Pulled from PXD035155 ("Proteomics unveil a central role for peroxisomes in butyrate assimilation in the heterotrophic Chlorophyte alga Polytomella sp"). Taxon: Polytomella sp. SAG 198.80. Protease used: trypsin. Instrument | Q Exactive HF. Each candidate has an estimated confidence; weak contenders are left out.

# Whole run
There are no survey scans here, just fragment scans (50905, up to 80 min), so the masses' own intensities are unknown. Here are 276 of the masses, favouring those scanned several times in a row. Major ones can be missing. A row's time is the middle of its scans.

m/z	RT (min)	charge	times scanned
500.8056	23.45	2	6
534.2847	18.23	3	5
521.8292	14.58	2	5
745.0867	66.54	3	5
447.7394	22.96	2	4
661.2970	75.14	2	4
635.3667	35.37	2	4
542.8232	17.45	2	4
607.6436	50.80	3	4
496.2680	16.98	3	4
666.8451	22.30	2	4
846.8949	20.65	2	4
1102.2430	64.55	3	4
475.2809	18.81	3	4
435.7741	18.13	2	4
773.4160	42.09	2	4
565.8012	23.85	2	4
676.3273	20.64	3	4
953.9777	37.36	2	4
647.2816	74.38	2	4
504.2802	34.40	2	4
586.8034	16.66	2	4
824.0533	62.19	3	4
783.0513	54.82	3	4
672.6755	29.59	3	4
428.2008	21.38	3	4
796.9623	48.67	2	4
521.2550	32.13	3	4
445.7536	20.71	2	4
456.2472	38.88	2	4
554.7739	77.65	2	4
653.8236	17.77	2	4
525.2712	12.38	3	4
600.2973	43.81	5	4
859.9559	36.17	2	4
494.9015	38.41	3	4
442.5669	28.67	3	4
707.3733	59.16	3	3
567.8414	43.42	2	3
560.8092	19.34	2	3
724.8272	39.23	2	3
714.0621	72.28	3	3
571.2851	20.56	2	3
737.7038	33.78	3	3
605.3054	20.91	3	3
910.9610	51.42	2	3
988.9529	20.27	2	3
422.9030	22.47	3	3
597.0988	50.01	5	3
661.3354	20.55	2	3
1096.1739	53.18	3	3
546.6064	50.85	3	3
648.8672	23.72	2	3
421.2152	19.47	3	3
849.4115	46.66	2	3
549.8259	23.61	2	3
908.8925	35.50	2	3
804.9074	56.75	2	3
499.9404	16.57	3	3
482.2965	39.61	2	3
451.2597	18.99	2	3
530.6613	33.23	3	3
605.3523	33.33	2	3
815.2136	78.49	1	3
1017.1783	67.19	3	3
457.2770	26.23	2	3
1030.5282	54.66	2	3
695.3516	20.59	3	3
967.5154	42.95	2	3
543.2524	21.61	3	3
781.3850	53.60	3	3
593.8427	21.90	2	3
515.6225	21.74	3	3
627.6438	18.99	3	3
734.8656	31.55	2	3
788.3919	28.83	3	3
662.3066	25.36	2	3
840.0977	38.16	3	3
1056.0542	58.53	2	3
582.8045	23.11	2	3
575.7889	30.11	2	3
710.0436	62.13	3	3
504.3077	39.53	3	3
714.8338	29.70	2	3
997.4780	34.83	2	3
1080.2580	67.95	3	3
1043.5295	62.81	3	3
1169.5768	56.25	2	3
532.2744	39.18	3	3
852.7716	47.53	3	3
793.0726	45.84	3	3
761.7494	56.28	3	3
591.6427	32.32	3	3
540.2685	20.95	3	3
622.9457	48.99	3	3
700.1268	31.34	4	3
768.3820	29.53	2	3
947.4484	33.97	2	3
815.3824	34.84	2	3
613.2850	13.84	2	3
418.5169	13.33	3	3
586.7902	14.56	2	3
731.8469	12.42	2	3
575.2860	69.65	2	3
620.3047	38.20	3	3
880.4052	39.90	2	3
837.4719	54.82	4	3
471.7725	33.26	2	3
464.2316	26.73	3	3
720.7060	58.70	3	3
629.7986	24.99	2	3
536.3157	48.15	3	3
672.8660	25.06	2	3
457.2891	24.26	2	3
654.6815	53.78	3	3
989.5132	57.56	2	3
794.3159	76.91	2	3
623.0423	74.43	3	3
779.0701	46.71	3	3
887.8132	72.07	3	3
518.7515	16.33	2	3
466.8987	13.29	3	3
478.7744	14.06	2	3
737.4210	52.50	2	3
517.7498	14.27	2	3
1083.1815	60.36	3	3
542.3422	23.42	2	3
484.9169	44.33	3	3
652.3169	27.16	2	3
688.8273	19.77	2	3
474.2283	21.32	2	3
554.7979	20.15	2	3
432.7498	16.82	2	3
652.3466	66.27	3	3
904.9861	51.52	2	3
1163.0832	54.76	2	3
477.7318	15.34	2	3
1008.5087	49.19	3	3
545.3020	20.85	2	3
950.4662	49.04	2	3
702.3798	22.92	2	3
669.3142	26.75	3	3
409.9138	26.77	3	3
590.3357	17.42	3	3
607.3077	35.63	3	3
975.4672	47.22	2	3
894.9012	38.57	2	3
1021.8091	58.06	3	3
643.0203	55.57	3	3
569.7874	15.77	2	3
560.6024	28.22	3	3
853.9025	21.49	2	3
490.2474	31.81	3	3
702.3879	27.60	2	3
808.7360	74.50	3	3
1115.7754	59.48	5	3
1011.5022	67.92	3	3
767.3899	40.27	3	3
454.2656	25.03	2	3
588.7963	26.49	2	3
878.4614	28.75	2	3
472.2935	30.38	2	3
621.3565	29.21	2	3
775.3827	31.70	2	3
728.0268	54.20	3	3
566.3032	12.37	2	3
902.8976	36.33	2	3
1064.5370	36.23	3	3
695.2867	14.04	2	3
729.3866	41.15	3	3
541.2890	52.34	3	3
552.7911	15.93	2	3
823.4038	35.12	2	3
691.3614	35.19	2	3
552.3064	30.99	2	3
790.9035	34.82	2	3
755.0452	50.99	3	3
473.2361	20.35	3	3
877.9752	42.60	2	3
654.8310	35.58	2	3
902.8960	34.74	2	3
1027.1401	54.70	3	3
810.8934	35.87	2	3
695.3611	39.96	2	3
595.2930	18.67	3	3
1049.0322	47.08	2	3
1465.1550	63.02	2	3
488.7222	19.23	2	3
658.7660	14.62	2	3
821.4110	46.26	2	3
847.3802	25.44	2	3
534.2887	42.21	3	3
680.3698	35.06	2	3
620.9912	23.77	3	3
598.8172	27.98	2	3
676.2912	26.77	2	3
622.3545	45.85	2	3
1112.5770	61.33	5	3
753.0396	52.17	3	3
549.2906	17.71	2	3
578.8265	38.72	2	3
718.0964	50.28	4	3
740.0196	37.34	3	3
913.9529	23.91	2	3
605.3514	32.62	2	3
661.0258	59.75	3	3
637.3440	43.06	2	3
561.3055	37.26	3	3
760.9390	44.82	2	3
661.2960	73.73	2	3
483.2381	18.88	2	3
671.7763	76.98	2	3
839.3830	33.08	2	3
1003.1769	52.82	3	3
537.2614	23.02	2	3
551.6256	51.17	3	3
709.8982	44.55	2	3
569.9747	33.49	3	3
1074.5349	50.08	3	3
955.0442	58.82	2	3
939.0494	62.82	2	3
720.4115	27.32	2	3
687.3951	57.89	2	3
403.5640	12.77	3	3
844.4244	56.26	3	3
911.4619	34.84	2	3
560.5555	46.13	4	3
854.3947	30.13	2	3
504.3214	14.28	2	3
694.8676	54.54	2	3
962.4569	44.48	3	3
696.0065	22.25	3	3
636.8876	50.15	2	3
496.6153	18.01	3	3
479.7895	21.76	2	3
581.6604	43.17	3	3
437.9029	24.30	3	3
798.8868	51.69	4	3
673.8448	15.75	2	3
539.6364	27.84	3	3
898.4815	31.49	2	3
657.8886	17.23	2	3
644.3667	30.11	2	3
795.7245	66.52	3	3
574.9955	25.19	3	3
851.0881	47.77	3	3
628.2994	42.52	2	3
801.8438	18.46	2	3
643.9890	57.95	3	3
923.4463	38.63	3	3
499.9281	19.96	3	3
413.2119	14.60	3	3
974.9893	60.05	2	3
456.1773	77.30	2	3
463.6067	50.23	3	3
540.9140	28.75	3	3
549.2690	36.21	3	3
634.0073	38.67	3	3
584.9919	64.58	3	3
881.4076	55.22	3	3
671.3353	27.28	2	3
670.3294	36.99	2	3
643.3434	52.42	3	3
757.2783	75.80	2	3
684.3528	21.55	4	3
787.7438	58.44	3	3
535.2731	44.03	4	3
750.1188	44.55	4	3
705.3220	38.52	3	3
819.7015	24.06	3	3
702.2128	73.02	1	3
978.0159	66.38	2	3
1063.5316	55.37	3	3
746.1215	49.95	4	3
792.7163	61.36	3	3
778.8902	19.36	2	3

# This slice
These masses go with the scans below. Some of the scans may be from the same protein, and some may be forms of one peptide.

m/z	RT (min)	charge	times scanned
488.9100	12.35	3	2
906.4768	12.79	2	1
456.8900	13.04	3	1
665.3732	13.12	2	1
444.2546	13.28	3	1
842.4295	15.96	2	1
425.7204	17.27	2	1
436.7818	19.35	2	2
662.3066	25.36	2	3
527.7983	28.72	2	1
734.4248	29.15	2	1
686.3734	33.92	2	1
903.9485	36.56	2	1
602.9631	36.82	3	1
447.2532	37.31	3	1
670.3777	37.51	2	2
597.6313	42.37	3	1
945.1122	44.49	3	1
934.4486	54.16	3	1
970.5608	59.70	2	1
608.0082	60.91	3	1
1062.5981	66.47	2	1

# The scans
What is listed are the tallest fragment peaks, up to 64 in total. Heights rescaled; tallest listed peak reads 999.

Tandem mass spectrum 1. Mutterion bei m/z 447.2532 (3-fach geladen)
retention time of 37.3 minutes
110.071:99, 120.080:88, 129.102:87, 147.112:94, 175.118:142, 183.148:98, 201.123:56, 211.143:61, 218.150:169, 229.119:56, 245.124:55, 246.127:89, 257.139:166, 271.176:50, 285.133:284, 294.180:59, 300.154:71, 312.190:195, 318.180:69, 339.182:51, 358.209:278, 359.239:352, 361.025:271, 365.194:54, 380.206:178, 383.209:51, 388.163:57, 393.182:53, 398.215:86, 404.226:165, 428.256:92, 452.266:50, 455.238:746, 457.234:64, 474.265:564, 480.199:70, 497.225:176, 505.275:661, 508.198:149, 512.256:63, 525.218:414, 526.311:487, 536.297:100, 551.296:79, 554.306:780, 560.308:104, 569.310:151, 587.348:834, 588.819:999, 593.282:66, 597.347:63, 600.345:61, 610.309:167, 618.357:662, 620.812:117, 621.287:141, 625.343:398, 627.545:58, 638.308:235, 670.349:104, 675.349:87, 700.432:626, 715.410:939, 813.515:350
Candidates, best first:
* HFLGVAPLTWAK | 0.99
From: ADP,ATP carrier protein (PPAR00522_LOCUS7774, A0A7S0UWW6, Polytomella parva)
Annotated peaks: 715.410: y6, 554.306: b5, 455.238: b4, 618.357: y5, 505.275: y4, 526.311: a5, 625.343: b6, 285.133: b2, 358.209: y6^2, 312.190: PLT internal, 380.206: b3-H2O, 218.150: y2, 257.139: a2, 404.226: y3, 569.310: PLTWA internal, 536.297: b5-H2O, 110.071: H immonium, 183.148: PL-CO internal, 147.112: y1, 120.080: F immonium, 129.102: y1-H2O, 398.215: b3, 318.180: FLG internal, 597.347: a6, 600.345: y5-H2O, 211.143: PL internal, 294.180: PLT-H2O internal, 201.123: y2-NH3

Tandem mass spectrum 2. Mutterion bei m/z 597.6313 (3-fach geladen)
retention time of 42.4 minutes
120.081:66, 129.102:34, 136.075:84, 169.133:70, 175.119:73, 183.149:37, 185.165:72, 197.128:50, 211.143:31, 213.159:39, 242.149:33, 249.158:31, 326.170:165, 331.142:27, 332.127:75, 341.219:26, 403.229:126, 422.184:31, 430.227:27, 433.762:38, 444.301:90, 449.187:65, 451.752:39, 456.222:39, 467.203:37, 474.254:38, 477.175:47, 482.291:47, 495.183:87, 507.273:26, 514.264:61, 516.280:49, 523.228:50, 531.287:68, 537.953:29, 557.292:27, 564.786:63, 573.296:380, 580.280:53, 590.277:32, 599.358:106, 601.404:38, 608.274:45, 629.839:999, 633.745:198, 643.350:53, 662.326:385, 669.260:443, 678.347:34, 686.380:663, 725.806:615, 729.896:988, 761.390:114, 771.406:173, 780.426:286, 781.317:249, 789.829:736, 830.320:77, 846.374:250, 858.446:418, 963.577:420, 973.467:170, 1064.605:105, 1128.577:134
Candidates, best first:
* EMAYIPLDPVMQAQGK | 0.99
From: ADP,ATP carrier protein (PPAR00522_LOCUS7774, A0A7S0UWW6, Polytomella parva)
Annotated peaks: 858.446: y8, 662.326: y6, 973.467: y9, 403.229: y4, 761.390: y7, 495.183: b4, 136.075: Y immonium, 332.127: b3, 531.287: y5, 514.264: y5-NH3, 580.280: a5, 477.175: b4-H2O, 608.274: b5, 129.102: y1-H2O

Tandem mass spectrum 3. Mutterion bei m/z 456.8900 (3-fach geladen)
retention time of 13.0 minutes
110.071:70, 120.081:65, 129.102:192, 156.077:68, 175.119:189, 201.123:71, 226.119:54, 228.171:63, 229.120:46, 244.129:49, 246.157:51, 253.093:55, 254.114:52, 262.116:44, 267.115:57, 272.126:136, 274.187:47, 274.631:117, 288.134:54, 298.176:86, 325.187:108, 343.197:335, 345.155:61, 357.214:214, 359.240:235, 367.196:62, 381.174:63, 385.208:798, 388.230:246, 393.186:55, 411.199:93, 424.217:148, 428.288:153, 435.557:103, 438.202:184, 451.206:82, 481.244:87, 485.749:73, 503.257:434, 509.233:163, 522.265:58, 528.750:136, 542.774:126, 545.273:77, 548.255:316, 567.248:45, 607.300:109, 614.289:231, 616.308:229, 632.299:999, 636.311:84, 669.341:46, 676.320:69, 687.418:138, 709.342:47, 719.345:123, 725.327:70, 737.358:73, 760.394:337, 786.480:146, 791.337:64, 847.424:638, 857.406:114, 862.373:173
Candidates, best first:
* M[+15.9949]FNLSKEDNVR | 0.99
From: 40S ribosomal protein S6 (PPAR00522_LOCUS1364, A0A7S0UK36, Polytomella parva)
Annotated peaks: 632.299: y5, 847.424: y7, 503.257: y4, 760.394: y6, 388.230: y3, 614.289: y5-H2O, 175.119: y1, 424.217: y7^2, 435.557: parent-CH4SO^3, 545.273: b5-CH4SO, 737.358: b6, 120.081: F immonium, 345.155: b3-CH4SO, 267.115: a2, 274.187: y2
Further peaks fit a co-eluting peptide: EWPPADGAPASHH [z=3] - 156.077: y1, 451.206: y4, 548.255: y5, 676.320: y7, 791.337: y8

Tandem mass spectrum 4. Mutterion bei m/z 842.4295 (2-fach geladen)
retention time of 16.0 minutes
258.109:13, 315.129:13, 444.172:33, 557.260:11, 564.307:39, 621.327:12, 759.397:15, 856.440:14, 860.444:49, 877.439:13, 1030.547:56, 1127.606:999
Candidates, best first:
* GEQELPGLTTEEKPR | 0.90
From: 40S ribosomal protein S6 (PPAR00522_LOCUS1364, A0A7S0UK36, Polytomella parva)
Annotated peaks: 1127.606: y10, 1030.547: y9, 860.444: y7, 564.307: y10^2, 444.172: b4, 759.397: y6, 315.129: b3, 258.109: EQ internal, 557.260: b5

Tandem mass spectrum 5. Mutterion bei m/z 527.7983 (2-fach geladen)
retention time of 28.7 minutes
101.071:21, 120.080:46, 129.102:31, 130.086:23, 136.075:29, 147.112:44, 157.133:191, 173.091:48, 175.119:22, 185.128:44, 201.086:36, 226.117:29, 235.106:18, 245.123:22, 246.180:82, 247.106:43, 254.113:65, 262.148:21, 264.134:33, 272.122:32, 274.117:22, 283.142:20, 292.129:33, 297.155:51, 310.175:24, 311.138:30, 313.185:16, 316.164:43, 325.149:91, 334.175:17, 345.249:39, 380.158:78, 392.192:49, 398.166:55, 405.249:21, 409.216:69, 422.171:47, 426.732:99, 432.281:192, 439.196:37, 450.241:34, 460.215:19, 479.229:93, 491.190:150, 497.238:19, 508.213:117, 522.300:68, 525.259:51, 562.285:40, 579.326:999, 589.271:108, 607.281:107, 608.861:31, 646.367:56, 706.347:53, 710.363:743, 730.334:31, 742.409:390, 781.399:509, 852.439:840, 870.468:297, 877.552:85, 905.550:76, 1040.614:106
Candidates, best first:
* AIQYFSVVK | 0.99
From: ADP,ATP carrier protein (PPAR00522_LOCUS7774, A0A7S0UWW6, Polytomella parva)
Annotated peaks: 742.409: y6, 870.468: y7, 432.281: y4, 157.133: a2, 426.732: y7-H2O^2, 246.180: y2, 120.080: F immonium, 185.128: b2, 147.112: y1, 316.164: FSV-H2O internal, 345.249: y3, 439.196: QYF internal, 129.102: y1-H2O, 136.075: Y immonium, 130.086: y1-NH3, 101.071: Q immonium, 497.238: YFSV internal, 334.175: FSV internal, 313.185: b3

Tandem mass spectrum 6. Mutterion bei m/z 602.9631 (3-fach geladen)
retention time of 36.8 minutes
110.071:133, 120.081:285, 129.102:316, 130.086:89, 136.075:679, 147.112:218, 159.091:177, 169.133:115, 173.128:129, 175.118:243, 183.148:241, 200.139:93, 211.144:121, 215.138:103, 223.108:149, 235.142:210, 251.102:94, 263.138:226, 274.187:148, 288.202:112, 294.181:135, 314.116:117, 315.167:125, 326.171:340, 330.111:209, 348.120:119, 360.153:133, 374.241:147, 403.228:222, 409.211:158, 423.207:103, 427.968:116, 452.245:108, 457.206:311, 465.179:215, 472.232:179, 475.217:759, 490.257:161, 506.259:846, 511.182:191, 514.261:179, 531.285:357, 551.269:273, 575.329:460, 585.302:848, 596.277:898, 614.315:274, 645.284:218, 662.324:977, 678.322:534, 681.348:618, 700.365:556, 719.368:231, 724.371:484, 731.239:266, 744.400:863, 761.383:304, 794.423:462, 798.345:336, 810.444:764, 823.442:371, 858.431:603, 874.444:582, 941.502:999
Compared with scan 2, this peptide measures about 16.00 Da heavier. The peaks in common include scan 2's y4, y5 and y6. Shifted by that mass: that scan's b3 to 348.120, b4 to 511.182.
Candidates, best first:
* EM[+15.9949]AYIPLDPVMQAQGK | 0.90
From: ADP,ATP carrier protein (PPAR00522_LOCUS7774, A0A7S0UWW6, Polytomella parva)
Annotated peaks: 662.324: y6, 136.075: Y immonium, 531.285: y5, 129.102: y1-H2O, 403.228: y4, 147.112: y1, 330.111: b3-H2O, 511.182: b4, 514.261: y5-NH3, 315.167: y3-NH3, 348.120: b3, 130.086: y1-NH3

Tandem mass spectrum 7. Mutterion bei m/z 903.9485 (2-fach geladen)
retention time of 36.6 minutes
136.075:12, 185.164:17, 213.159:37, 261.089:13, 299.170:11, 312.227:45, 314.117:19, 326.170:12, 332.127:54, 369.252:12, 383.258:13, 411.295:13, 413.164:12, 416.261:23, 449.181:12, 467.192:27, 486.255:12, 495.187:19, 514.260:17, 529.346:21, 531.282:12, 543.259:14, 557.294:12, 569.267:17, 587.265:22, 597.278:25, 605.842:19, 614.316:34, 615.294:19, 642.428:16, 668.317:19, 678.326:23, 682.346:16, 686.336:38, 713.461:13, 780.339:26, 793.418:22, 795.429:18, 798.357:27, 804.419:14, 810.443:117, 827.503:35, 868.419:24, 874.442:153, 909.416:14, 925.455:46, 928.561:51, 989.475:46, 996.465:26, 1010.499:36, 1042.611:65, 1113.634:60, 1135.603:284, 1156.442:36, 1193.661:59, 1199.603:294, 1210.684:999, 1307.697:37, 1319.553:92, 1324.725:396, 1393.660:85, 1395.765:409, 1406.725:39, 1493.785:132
Candidates, best first:
* EMAYIPLDPVM[+15.9949]QAQGK | 0.40
From: ADP,ATP carrier protein (PPAR00522_LOCUS7774, A0A7S0UWW6, Polytomella parva), if the peptide is right
Annotated peaks: 1199.603: y11, 1135.603: y11-CH4SO, 874.442: y8, 810.443: y8-CH4SO, 332.127: b3, 989.475: y9, 467.192: a4, 678.326: y6, 495.187: b4, 314.117: b3-H2O, 514.260: y5-NH3, 543.259: y10-NH3^2, 261.089: b2, 136.075: Y immonium, 531.282: y5

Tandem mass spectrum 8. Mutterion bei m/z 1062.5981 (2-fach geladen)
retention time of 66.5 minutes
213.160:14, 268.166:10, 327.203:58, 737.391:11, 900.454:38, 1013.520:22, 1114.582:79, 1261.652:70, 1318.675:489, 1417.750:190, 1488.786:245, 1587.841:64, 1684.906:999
Candidates, best first:
* VLNLPVAVGFTLYYSALAGR | 0.99
From: ADP,ATP carrier protein (PPAR00522_LOCUS7774, A0A7S0UWW6, Polytomella parva)
Annotated peaks: 1684.906: y16, 1318.675: y12, 1488.786: y14, 1417.750: y13, 1114.582: y10, 1261.652: y11, 1587.841: y15, 327.203: b3, 900.454: y8, 213.160: b2, 737.391: y7, 268.166: PVA internal

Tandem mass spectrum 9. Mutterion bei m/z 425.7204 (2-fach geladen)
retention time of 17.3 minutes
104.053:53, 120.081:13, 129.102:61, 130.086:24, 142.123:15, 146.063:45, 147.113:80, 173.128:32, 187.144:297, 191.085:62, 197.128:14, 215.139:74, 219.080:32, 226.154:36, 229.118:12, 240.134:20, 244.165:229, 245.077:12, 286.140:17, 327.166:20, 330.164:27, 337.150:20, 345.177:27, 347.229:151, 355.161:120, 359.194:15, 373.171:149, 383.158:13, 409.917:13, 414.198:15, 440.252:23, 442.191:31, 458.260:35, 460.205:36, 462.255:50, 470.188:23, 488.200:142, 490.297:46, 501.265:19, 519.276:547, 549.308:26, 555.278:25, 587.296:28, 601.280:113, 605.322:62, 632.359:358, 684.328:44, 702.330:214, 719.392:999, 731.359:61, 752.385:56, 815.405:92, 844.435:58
Candidates, best first:
* MSIGDSLK | 0.99
From: ADP,ATP carrier protein (PPAR00522_LOCUS7774, A0A7S0UWW6, Polytomella parva)
Annotated peaks: 719.392: y7, 519.276: y5, 632.359: y6, 347.229: y3, 373.171: SIGD internal, 147.113: y1, 191.085: a2, 129.102: y1-H2O, 104.053: M immonium, 462.255: y4, 219.080: b2, 130.086: y1-NH3, 501.265: y5-H2O, 286.140: IGD internal

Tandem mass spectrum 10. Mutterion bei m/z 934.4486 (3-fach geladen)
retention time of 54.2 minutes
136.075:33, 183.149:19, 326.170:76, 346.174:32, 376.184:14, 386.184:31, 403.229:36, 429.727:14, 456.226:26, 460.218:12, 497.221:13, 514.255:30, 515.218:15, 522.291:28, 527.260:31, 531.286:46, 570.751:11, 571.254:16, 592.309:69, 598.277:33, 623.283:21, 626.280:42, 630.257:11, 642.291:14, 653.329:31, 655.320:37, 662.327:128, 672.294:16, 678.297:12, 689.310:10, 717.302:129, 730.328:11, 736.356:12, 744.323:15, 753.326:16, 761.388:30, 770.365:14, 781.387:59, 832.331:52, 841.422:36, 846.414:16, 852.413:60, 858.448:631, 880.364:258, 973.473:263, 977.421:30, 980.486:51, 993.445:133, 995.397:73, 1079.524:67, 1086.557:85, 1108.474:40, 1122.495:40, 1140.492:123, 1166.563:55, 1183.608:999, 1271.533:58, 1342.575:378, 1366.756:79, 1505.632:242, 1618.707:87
Against scan 2, the neutral mass is about 1010.45 Da heavier. Recurring here: scan 2's y4, y5, y6, y7, y8 and y9. Shifted by that mass: that scan's b3 to 1342.575 (b11 here), b4 to 1505.632 (b12 here), b5 to 1618.707 (b13 here).
Candidates, best first:
* YSLFDPC[+57.0215]KEMAYIPLDPVMQAQGK | 0.99
From: ADP,ATP carrier protein (PPAR00522_LOCUS7774, A0A7S0UWW6, Polytomella parva)
Annotated peaks: 1183.608: y11, 858.448: y8, 1342.575: b11, 973.473: y9, 1505.632: b12, 993.445: b8-H2O, 717.302: PC[+57.0215]KEMA internal, 662.327: y6, 1140.492: b9, 1618.707: b13, 1086.557: y10, 326.170: PLD internal, 592.309: y11^2, 1079.524: y19-H2O^2, 1271.533: b10, 531.286: y5, 626.280: b5, 1122.495: b9-H2O, 655.320: PVMQAQ internal, 403.229: y4, 841.422: y8-NH3, 136.075: Y immonium, 346.174: b3-H2O, 653.329: PLDPVM internal, 386.184: PC[+57.0215]K internal, 527.260: PVMQA internal, 761.388: y7, 514.255: y5-NH3, 522.291: PLDPV internal, 456.226: PVMQ internal, 753.326: b12^2, 744.323: b12-H2O^2, 376.184: LFD internal, 429.727: y8^2, 497.221: b8-H2O^2, 460.218: KEMA internal, 570.751: b9^2

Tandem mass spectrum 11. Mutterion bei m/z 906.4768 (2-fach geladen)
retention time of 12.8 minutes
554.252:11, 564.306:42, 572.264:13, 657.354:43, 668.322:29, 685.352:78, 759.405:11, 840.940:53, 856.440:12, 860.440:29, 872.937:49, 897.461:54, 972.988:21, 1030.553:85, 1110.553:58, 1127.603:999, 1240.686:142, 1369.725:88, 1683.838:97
Compared with scan 4, the neutral mass is about 128.09 Da heavier. Recurring here: that scan's y6, y7, y9, y10 and y10^2. Shifted by that mass: scan 4's b4 to 572.264 (b5 here), b5 to 685.352 (b6 here).
Candidates, best first:
* KGEQELPGLTTEEKPR | 0.90
From: 40S ribosomal protein S6 (PPAR00522_LOCUS1364, A0A7S0UK36, Polytomella parva)
Annotated peaks: 1127.603: y10, 1240.686: y11, 1683.838: y15, 1369.725: y12, 1030.553: y9, 685.352: b6, 897.461: parent-H2O^2, 657.354: a6, 564.306: y10^2, 668.322: b6-NH3, 860.440: y7, 572.264: b5, 554.252: b5-H2O, 759.405: y6

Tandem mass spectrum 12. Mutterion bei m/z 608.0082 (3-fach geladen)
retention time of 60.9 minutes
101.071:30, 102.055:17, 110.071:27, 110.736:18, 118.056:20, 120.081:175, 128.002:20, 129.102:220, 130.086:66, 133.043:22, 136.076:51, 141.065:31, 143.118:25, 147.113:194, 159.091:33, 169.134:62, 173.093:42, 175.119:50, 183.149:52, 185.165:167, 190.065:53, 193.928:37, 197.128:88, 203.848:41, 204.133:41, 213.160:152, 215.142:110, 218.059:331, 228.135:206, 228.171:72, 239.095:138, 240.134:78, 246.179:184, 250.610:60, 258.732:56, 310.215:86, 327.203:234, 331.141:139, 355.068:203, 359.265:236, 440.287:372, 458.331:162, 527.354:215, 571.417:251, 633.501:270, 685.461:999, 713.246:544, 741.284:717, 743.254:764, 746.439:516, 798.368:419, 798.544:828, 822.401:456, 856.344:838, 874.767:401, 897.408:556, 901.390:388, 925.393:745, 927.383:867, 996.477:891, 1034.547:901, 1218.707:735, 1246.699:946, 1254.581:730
Candidates, best first:
* GC[+57.0215]IVSSDLAVLNLVIVK, carrying a sodium ion in place of a proton (+21.982 Da) at an undetermined site | 0.90
From: 40S ribosomal protein S6 (PPAR00522_LOCUS1364, A0A7S0UK36, Polytomella parva)
Annotated peaks: 685.461: y6, 798.544: y7, 741.284: b7, 746.439: y14^2, 440.287: VLNL internal, 218.059: b2, 571.417: y5, 359.265: y3, 327.203: VLN internal, 129.102: y1-H2O, 147.113: y1, 246.179: y2, 458.331: y4, 331.141: b3, 228.171: y2-H2O, 130.086: y1-NH3, 190.065: a2, 133.043: C(cam) immonium

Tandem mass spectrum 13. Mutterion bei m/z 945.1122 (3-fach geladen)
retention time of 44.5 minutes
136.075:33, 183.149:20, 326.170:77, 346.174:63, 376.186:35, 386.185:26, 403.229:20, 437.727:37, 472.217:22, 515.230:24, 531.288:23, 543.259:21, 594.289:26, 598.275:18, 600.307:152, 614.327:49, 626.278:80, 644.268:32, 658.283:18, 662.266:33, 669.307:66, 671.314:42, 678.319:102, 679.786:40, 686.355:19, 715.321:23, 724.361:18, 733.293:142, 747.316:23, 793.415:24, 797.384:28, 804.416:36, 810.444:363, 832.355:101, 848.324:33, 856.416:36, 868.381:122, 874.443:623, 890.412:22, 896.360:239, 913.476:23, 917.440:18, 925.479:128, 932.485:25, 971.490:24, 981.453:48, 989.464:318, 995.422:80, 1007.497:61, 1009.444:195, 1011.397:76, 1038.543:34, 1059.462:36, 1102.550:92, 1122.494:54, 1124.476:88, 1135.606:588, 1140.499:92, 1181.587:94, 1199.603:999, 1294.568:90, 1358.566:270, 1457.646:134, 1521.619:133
Relative to scan 10, this peptide measures about 31.99 Da heavier. The peaks in common include scan 10's b5, b9, y4 and y5.
Candidates, best first:
* YSLFDPC[+57.0215]KEM[+15.9949]AYIPLDPVM[+15.9949]QAQGK | 0.99
From: ADP,ATP carrier protein (PPAR00522_LOCUS7774, A0A7S0UWW6, Polytomella parva)
Annotated peaks: 1199.603: y11, 874.443: y8, 1135.606: y11-CH4SO, 810.444: y8-CH4SO, 989.464: y9, 1358.566: b11, 600.307: y11^2, 733.293: PC[+57.0215]KEM[+15.9949]A internal, 1521.619: b12, 678.319: y6, 1181.587: y11-H2O, 1140.499: b9, 1102.550: y10, 1294.568: b11-CH4SO, 626.278: b5, 326.170: PLD internal, 346.174: b3-H2O, 1122.494: b9-H2O, 671.314: PVM[+15.9949]QAQ internal, 679.786: b11^2, 437.727: y8^2, 376.186: LFD internal, 136.075: Y immonium, 644.268: b10^2, 386.185: PC[+57.0215]K internal, 531.288: y5, 472.217: PVM[+15.9949]Q internal, 543.259: y10-NH3^2, 403.229: y4

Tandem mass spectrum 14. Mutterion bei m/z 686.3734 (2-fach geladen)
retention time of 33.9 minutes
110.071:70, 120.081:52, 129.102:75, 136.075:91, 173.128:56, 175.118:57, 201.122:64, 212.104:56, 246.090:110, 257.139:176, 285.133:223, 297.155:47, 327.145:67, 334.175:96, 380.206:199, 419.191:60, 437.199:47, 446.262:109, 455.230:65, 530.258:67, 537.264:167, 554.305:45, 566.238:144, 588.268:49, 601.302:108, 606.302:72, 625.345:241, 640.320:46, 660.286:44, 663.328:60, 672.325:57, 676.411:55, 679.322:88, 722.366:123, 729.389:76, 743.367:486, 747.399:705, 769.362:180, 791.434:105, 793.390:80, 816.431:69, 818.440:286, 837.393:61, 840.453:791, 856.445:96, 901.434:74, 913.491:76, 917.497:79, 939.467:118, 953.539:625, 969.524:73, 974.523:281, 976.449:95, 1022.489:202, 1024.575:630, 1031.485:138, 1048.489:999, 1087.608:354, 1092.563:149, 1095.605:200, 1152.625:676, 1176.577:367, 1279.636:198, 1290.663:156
Compared with scan 1, this peptide measures about 31.99 Da heavier. The peaks in common include scan 1's b2, b5 and b6. Shifted by that mass: scan 1's y4 to 537.264, y6 to 747.399.
Candidates, best first:
* HFLGVAPLTW[+31.9898]AK | 0.90
From: ADP,ATP carrier protein (PPAR00522_LOCUS7774, A0A7S0UWW6, Polytomella parva)
Annotated peaks: 747.399: y6, 1087.608: y10, 818.440: y7, 974.523: y9, 625.345: b6, 285.133: b2, 380.206: b3-H2O, 257.139: a2, 537.264: y4, 917.497: y8, 729.389: y6-H2O, 129.102: y1-H2O, 110.071: H immonium, 530.258: PLTW[+31.9898] internal, 201.122: y2-NH3, 419.191: y3-NH3, 120.081: F immonium, 554.305: b5

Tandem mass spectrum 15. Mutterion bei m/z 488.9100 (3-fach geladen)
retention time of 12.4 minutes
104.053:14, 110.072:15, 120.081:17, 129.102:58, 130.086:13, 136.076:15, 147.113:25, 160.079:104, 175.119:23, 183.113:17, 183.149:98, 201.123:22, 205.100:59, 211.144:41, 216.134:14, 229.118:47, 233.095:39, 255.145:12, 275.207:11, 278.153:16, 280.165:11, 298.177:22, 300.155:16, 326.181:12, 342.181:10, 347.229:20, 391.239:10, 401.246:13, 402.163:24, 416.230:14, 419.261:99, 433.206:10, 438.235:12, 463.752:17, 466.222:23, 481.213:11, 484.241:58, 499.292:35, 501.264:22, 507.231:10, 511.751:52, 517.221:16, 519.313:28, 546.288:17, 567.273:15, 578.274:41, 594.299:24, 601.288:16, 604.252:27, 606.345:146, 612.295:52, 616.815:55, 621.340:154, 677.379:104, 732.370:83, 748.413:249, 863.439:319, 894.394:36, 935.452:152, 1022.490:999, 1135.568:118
Candidates, best first:
* MTPISADQMAGSKK | 0.99
From: ADP,ATP carrier protein (PPAR00522_LOCUS7774, A0A7S0UWW6, Polytomella parva)
Annotated peaks: 1022.490: y10, 621.340: y6, 935.452: y9, 1135.568: y11, 419.261: y4, 183.149: PI-CO internal, 732.370: y7-NH3, 205.100: a2, 129.102: y1-H2O, 484.241: PISAD internal, 616.815: y12^2, 511.751: y10^2, 612.295: PISADQ internal, 211.144: PI internal, 233.095: b2, 147.113: y1, 402.163: SADQ internal, 201.123: IS internal, 298.177: PIS internal, 183.113: IS-H2O internal, 216.134: SK internal, 104.053: M immonium, 130.086: y1-NH3, 401.246: y4-H2O, 275.207: y2, 280.165: PIS-H2O internal
Further peaks fit a co-eluting peptide: LDAASTASLK [z=2] - 229.118: b2, 300.155: b3, 347.229: y3, 519.313: y5, 606.345: y6, 677.379: y7, 748.413: y8, 863.439: y9

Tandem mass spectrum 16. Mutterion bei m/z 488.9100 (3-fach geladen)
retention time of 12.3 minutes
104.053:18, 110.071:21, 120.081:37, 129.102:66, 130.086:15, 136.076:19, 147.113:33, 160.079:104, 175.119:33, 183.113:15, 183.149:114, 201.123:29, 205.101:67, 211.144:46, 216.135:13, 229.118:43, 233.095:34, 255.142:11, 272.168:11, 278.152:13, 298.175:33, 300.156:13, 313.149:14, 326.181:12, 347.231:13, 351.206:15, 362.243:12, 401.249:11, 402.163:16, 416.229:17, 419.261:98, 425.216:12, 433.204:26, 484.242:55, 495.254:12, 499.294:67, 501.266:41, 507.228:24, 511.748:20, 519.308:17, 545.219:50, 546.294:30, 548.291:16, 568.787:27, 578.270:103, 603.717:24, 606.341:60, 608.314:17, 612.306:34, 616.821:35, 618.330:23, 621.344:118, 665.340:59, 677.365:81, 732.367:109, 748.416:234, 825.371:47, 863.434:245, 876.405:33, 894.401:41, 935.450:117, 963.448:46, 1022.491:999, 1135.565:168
The same precursor as scan 15 and at about the same time. Recurring here: that scan's y1, y4, y6, y9, y10, y10^2, y11 and y12^2.
Candidates, best first:
* MTPISADQMAGSKK | 0.99
From: ADP,ATP carrier protein (PPAR00522_LOCUS7774, A0A7S0UWW6, Polytomella parva)
Annotated peaks: 1022.491: y10, 1135.565: y11, 621.344: y6, 935.450: y9, 183.149: PI-CO internal, 732.367: y7-NH3, 419.261: y4, 205.101: a2, 129.102: y1-H2O, 484.242: PISAD internal, 211.144: PI internal, 616.821: y12^2, 233.095: b2, 298.175: PIS internal, 147.113: y1, 201.123: IS internal, 511.748: y10^2, 104.053: M immonium, 608.314: y12-NH3^2, 402.163: SADQ internal, 130.086: y1-NH3, 183.113: IS-H2O internal, 216.135: SK internal, 362.243: y3, 425.216: b4-H2O, 401.249: y4-H2O
Further peaks fit a co-eluting peptide: LDAASTASLK [z=2] - 229.118: b2, 300.156: b3, 347.231: y3, 606.341: y6, 748.416: y8

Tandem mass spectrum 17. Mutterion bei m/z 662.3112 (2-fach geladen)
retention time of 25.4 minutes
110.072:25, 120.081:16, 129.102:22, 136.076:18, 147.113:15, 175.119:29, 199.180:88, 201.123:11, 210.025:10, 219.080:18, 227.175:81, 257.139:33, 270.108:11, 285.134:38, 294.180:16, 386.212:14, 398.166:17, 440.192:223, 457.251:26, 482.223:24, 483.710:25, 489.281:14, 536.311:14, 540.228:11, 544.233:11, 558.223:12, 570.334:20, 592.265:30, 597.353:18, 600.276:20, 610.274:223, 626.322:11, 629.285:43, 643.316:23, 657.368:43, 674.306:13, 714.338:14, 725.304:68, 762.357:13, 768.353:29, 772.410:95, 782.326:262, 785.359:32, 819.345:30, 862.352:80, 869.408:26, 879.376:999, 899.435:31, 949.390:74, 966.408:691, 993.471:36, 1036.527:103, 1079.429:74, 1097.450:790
Candidates, best first:
* LLMSPGDQC[+57.0215]FR | 0.99
From: 40S ribosomal protein S6 (PPAR00522_LOCUS1364, A0A7S0UK36, Polytomella parva)
Annotated peaks: 879.376: y7, 1097.450: y9, 966.408: y8, 782.326: y6, 610.274: y4, 440.192: y7^2, 199.180: a2, 227.175: b2, 862.352: y7-NH3, 949.390: y8-NH3, 1079.429: y9-H2O, 725.304: y5, 592.265: y4-H2O, 175.119: y1, 483.710: y8^2, 482.223: y3, 219.080: MS internal, 398.166: PGDQ internal, 120.081: F immonium, 540.228: y9-H2O^2, 270.108: PGD internal
Further peaks fit a co-eluting peptide: HFSVEGQLEFK [z=2] - 147.113: y1, 285.134: b2, 294.180: y2, 536.311: y4, 600.276: b5, 785.359: b7, 1036.527: y9

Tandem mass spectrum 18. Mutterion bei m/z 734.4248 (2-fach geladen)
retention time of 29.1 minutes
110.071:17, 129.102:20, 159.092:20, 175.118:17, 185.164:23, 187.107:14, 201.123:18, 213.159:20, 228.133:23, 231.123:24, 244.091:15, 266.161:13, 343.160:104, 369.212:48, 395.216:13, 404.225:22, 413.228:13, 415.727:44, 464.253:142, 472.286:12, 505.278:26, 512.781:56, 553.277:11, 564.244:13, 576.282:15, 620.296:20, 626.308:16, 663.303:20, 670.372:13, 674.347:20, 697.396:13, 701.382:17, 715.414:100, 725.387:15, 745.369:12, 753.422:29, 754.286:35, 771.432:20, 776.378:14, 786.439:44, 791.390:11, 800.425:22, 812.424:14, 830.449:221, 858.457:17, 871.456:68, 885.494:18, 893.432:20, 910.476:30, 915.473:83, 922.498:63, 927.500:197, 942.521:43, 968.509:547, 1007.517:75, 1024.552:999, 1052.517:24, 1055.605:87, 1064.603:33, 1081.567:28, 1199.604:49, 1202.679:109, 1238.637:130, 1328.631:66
Compared with scan 1, this peptide measures about 128.10 Da heavier. Shared peaks include scan 1's y3, y4 and y6. Moved by the same mass: that scan's b2 to 413.228 (b3 here).
Candidates, best first:
* KHFLGVAPLTWAK | 0.90
From: ADP,ATP carrier protein (PPAR00522_LOCUS7774, A0A7S0UWW6, Polytomella parva)
Annotated peaks: 1202.679: y11, 715.414: y6, 1055.605: y10, 786.439: y7, 942.521: y9, 1064.603: b10, 753.422: b7, 505.278: y4, 404.225: y3, 159.092: W immonium, 129.102: y1-H2O, 885.494: y8, 201.123: y2-NH3, 110.071: H immonium, 697.396: y6-H2O, 413.228: b3, 395.216: b3-H2O, 266.161: b2, 670.372: y12^2

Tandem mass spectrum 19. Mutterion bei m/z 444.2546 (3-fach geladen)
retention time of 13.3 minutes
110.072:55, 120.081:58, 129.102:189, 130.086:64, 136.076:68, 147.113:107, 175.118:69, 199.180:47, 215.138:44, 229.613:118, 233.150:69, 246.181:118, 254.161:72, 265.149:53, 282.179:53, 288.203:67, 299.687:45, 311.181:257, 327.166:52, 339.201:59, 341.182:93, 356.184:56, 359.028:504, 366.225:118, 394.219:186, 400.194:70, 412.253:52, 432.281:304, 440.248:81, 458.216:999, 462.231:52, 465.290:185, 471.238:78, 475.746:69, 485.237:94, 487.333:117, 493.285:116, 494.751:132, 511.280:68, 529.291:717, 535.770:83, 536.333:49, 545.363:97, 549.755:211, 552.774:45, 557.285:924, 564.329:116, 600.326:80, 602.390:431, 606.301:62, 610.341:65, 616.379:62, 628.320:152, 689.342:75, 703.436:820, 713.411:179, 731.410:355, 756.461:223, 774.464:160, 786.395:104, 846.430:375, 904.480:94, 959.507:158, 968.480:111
Candidates, best first:
* KLEIDDEAKLR as its M+1 isotope | 0.90
From: 40S ribosomal protein S6 (PPAR00522_LOCUS1364, A0A7S0UK36, Polytomella parva)
Annotated peaks: 846.430: y7, 731.410: y6, 959.507: y8, 487.333: y4, 535.770: y9-H2O^2, 175.118: y1, 288.203: y2, 616.379: y5, 299.687: y5-H2O^2

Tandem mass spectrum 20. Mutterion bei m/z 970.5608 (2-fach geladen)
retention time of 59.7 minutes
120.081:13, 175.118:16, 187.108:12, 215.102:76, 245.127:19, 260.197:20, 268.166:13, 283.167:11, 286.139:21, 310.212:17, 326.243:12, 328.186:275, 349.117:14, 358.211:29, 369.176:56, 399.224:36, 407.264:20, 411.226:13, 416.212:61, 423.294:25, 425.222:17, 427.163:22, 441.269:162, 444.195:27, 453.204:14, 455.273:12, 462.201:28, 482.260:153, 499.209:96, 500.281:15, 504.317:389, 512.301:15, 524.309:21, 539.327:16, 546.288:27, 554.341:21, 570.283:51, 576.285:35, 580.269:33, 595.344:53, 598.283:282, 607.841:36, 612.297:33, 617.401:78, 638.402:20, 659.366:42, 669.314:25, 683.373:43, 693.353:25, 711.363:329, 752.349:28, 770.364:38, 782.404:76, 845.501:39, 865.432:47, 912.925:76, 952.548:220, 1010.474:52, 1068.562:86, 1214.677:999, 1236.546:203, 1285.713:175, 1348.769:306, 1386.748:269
Candidates, best first:
* DVLIITAPGSGAEVIPFLK | 0.99
From: ADP,ATP carrier protein (PPAR00522_LOCUS7774, A0A7S0UWW6, Polytomella parva)
Annotated peaks: 1214.677: y12, 504.317: y4, 328.186: b3, 1386.748: y14, 1285.713: y13, 441.269: b4, 617.401: y5, 215.102: b2, 607.841: y12^2, 358.211: IPF internal, 260.197: y2, 407.264: y3, 245.127: PF internal, 310.212: VIP internal, 120.081: F immonium, 187.108: a2, 326.243: VLI internal

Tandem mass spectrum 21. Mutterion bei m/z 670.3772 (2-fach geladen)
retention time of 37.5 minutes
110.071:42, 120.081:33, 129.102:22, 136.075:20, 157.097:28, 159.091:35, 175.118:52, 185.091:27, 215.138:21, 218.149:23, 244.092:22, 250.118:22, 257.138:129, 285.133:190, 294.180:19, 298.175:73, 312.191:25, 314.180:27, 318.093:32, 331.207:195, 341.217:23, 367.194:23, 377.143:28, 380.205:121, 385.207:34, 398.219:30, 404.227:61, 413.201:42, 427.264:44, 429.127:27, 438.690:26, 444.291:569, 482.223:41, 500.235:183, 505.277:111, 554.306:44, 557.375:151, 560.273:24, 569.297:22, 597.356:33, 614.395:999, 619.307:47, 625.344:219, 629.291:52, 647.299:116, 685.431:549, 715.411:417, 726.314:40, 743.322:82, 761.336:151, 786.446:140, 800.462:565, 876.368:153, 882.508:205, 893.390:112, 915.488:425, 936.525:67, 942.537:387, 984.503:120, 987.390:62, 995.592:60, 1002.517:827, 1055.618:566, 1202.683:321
Same neutral mass as scan 1, in a different charge state and at about the same time. The peaks in common include that scan's b2, b3, b5, b6, y2, y3, y4 and y6.
Candidates, best first:
* HFLGVAPLTWAK | 0.99
From: ADP,ATP carrier protein (PPAR00522_LOCUS7774, A0A7S0UWW6, Polytomella parva)
Annotated peaks: 1055.618: y10, 715.411: y6, 942.537: y9, 1202.683: y11, 625.344: b6, 285.133: b2, 786.446: y7, 257.138: a2, 380.205: b3-H2O, 505.277: y4, 936.525: b9, 404.227: y3, 554.306: b5, 110.071: H immonium, 159.091: W immonium, 120.081: F immonium, 398.219: b3, 312.191: PLT internal, 218.149: y2, 341.217: LGVA internal, 129.102: y1-H2O, 294.180: PLT-H2O internal

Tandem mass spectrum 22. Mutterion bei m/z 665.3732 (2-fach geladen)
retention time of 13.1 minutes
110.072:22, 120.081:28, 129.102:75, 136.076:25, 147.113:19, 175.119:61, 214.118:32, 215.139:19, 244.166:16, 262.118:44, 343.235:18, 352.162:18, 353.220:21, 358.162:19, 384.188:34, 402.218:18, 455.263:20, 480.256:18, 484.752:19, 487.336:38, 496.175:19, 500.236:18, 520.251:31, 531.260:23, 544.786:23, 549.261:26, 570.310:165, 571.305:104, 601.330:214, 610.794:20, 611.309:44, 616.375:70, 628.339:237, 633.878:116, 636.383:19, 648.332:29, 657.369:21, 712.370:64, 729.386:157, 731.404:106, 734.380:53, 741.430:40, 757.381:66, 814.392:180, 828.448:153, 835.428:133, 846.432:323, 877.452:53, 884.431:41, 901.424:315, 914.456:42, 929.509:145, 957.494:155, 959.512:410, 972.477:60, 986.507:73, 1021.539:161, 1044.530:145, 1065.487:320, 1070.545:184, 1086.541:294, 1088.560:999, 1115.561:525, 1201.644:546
Candidates, best first:
* KLEIDDEAKLR | 0.99
From: 40S ribosomal protein S6 (PPAR00522_LOCUS1364, A0A7S0UK36, Polytomella parva)
Annotated peaks: 1088.560: y9, 1201.644: y10, 959.512: y8, 846.432: y7, 601.330: y10^2, 1070.545: y9-H2O, 731.404: y6, 616.375: y5, 175.119: y1, 914.456: b8, 487.336: y4, 544.786: y9^2, 353.220: b3-H2O, 358.162: EID internal, 480.256: y8^2, 343.235: a3
Further peaks fit a co-eluting peptide: AAVEEVQPETVR [z=2] - 500.236: b5, 729.386: y6, 957.494: y8, 1086.541: y9

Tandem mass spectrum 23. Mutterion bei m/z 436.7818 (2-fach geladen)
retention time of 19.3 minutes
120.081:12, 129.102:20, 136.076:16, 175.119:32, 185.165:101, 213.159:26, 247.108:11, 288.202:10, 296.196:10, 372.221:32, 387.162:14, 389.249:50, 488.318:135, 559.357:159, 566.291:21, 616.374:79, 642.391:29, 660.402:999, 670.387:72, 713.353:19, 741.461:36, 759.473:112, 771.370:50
Candidates, best first:
* LVTAVTLR | 0.99
From: 40S ribosomal protein S6 (PPAR00522_LOCUS1364, A0A7S0UK36, Polytomella parva)
Annotated peaks: 660.402: y6, 559.357: y5, 488.318: y4, 759.473: y7, 185.165: a2, 389.249: y3, 741.461: y7-H2O, 175.119: y1, 372.221: y3-NH3, 642.391: y6-H2O, 213.159: b2, 296.196: b3-H2O, 288.202: y2

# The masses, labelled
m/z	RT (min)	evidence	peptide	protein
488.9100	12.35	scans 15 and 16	MTPISADQMAGSKK	ADP,ATP carrier protein (A0A7S0UWW6)
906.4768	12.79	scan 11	KGEQELPGLTTEEKPR	40S ribosomal protein S6 (A0A7S0UK36)
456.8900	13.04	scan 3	M[+15.9949]FNLSKEDNVR	40S ribosomal protein S6 (A0A7S0UK36)
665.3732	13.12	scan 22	KLEIDDEAKLR	40S ribosomal protein S6 (A0A7S0UK36)
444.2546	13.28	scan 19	KLEIDDEAKLR as its M+1 isotope	40S ribosomal protein S6 (A0A7S0UK36)
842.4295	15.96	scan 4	GEQELPGLTTEEKPR	40S ribosomal protein S6 (A0A7S0UK36)
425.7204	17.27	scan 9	MSIGDSLK	ADP,ATP carrier protein (A0A7S0UWW6)
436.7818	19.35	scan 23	LVTAVTLR	40S ribosomal protein S6 (A0A7S0UK36)
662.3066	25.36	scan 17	LLMSPGDQC[+57.0215]FR	40S ribosomal protein S6 (A0A7S0UK36)
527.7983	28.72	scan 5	AIQYFSVVK	ADP,ATP carrier protein (A0A7S0UWW6)
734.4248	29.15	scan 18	KHFLGVAPLTWAK	ADP,ATP carrier protein (A0A7S0UWW6)
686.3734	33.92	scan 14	HFLGVAPLTW[+31.9898]AK	ADP,ATP carrier protein (A0A7S0UWW6)
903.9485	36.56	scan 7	EMAYIPLDPVM[+15.9949]QAQGK (only a guess)	ADP,ATP carrier protein (A0A7S0UWW6), if the peptide is right
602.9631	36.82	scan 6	EM[+15.9949]AYIPLDPVMQAQGK	ADP,ATP carrier protein (A0A7S0UWW6)
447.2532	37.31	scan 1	HFLGVAPLTWAK	ADP,ATP carrier protein (A0A7S0UWW6)
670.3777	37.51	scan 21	HFLGVAPLTWAK	ADP,ATP carrier protein (A0A7S0UWW6)
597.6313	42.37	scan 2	EMAYIPLDPVMQAQGK	ADP,ATP carrier protein (A0A7S0UWW6)
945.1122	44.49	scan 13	YSLFDPC[+57.0215]KEM[+15.9949]AYIPLDPVM[+15.9949]QAQGK	ADP,ATP carrier protein (A0A7S0UWW6)
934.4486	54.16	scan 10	YSLFDPC[+57.0215]KEMAYIPLDPVMQAQGK	ADP,ATP carrier protein (A0A7S0UWW6)
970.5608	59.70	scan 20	DVLIITAPGSGAEVIPFLK	ADP,ATP carrier protein (A0A7S0UWW6)
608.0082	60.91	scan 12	GC[+57.0215]IVSSDLAVLNLVIVK with a sodium ion in place of a proton (+21.982 Da); the site is not settled	40S ribosomal protein S6 (A0A7S0UK36)
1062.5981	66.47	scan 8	VLNLPVAVGFTLYYSALAGR	ADP,ATP carrier protein (A0A7S0UWW6)

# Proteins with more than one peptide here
- Scans 1, 2, 5, 6, 8, 9, 10, 13, 14, 15, 16, 18, 20 and 21: 9 peptides of ADP,ATP carrier protein (PPAR00522_LOCUS7774, A0A7S0UWW6, Polytomella parva). These scans cover residues 83-95, 118-156, 270-278, 321-334, 342-349 and 482-505 of its 593 residues. Scan 7 may belong here too.
- Scans 3, 4, 11, 12, 17, 19, 22 and 23: 7 peptides of 40S ribosomal protein S6 (PPAR00522_LOCUS1364, A0A7S0UK36, Polytomella parva). These scans cover residues 15-25, 75-85, 101-133, 146-156 and 182-189 of its 250 residues.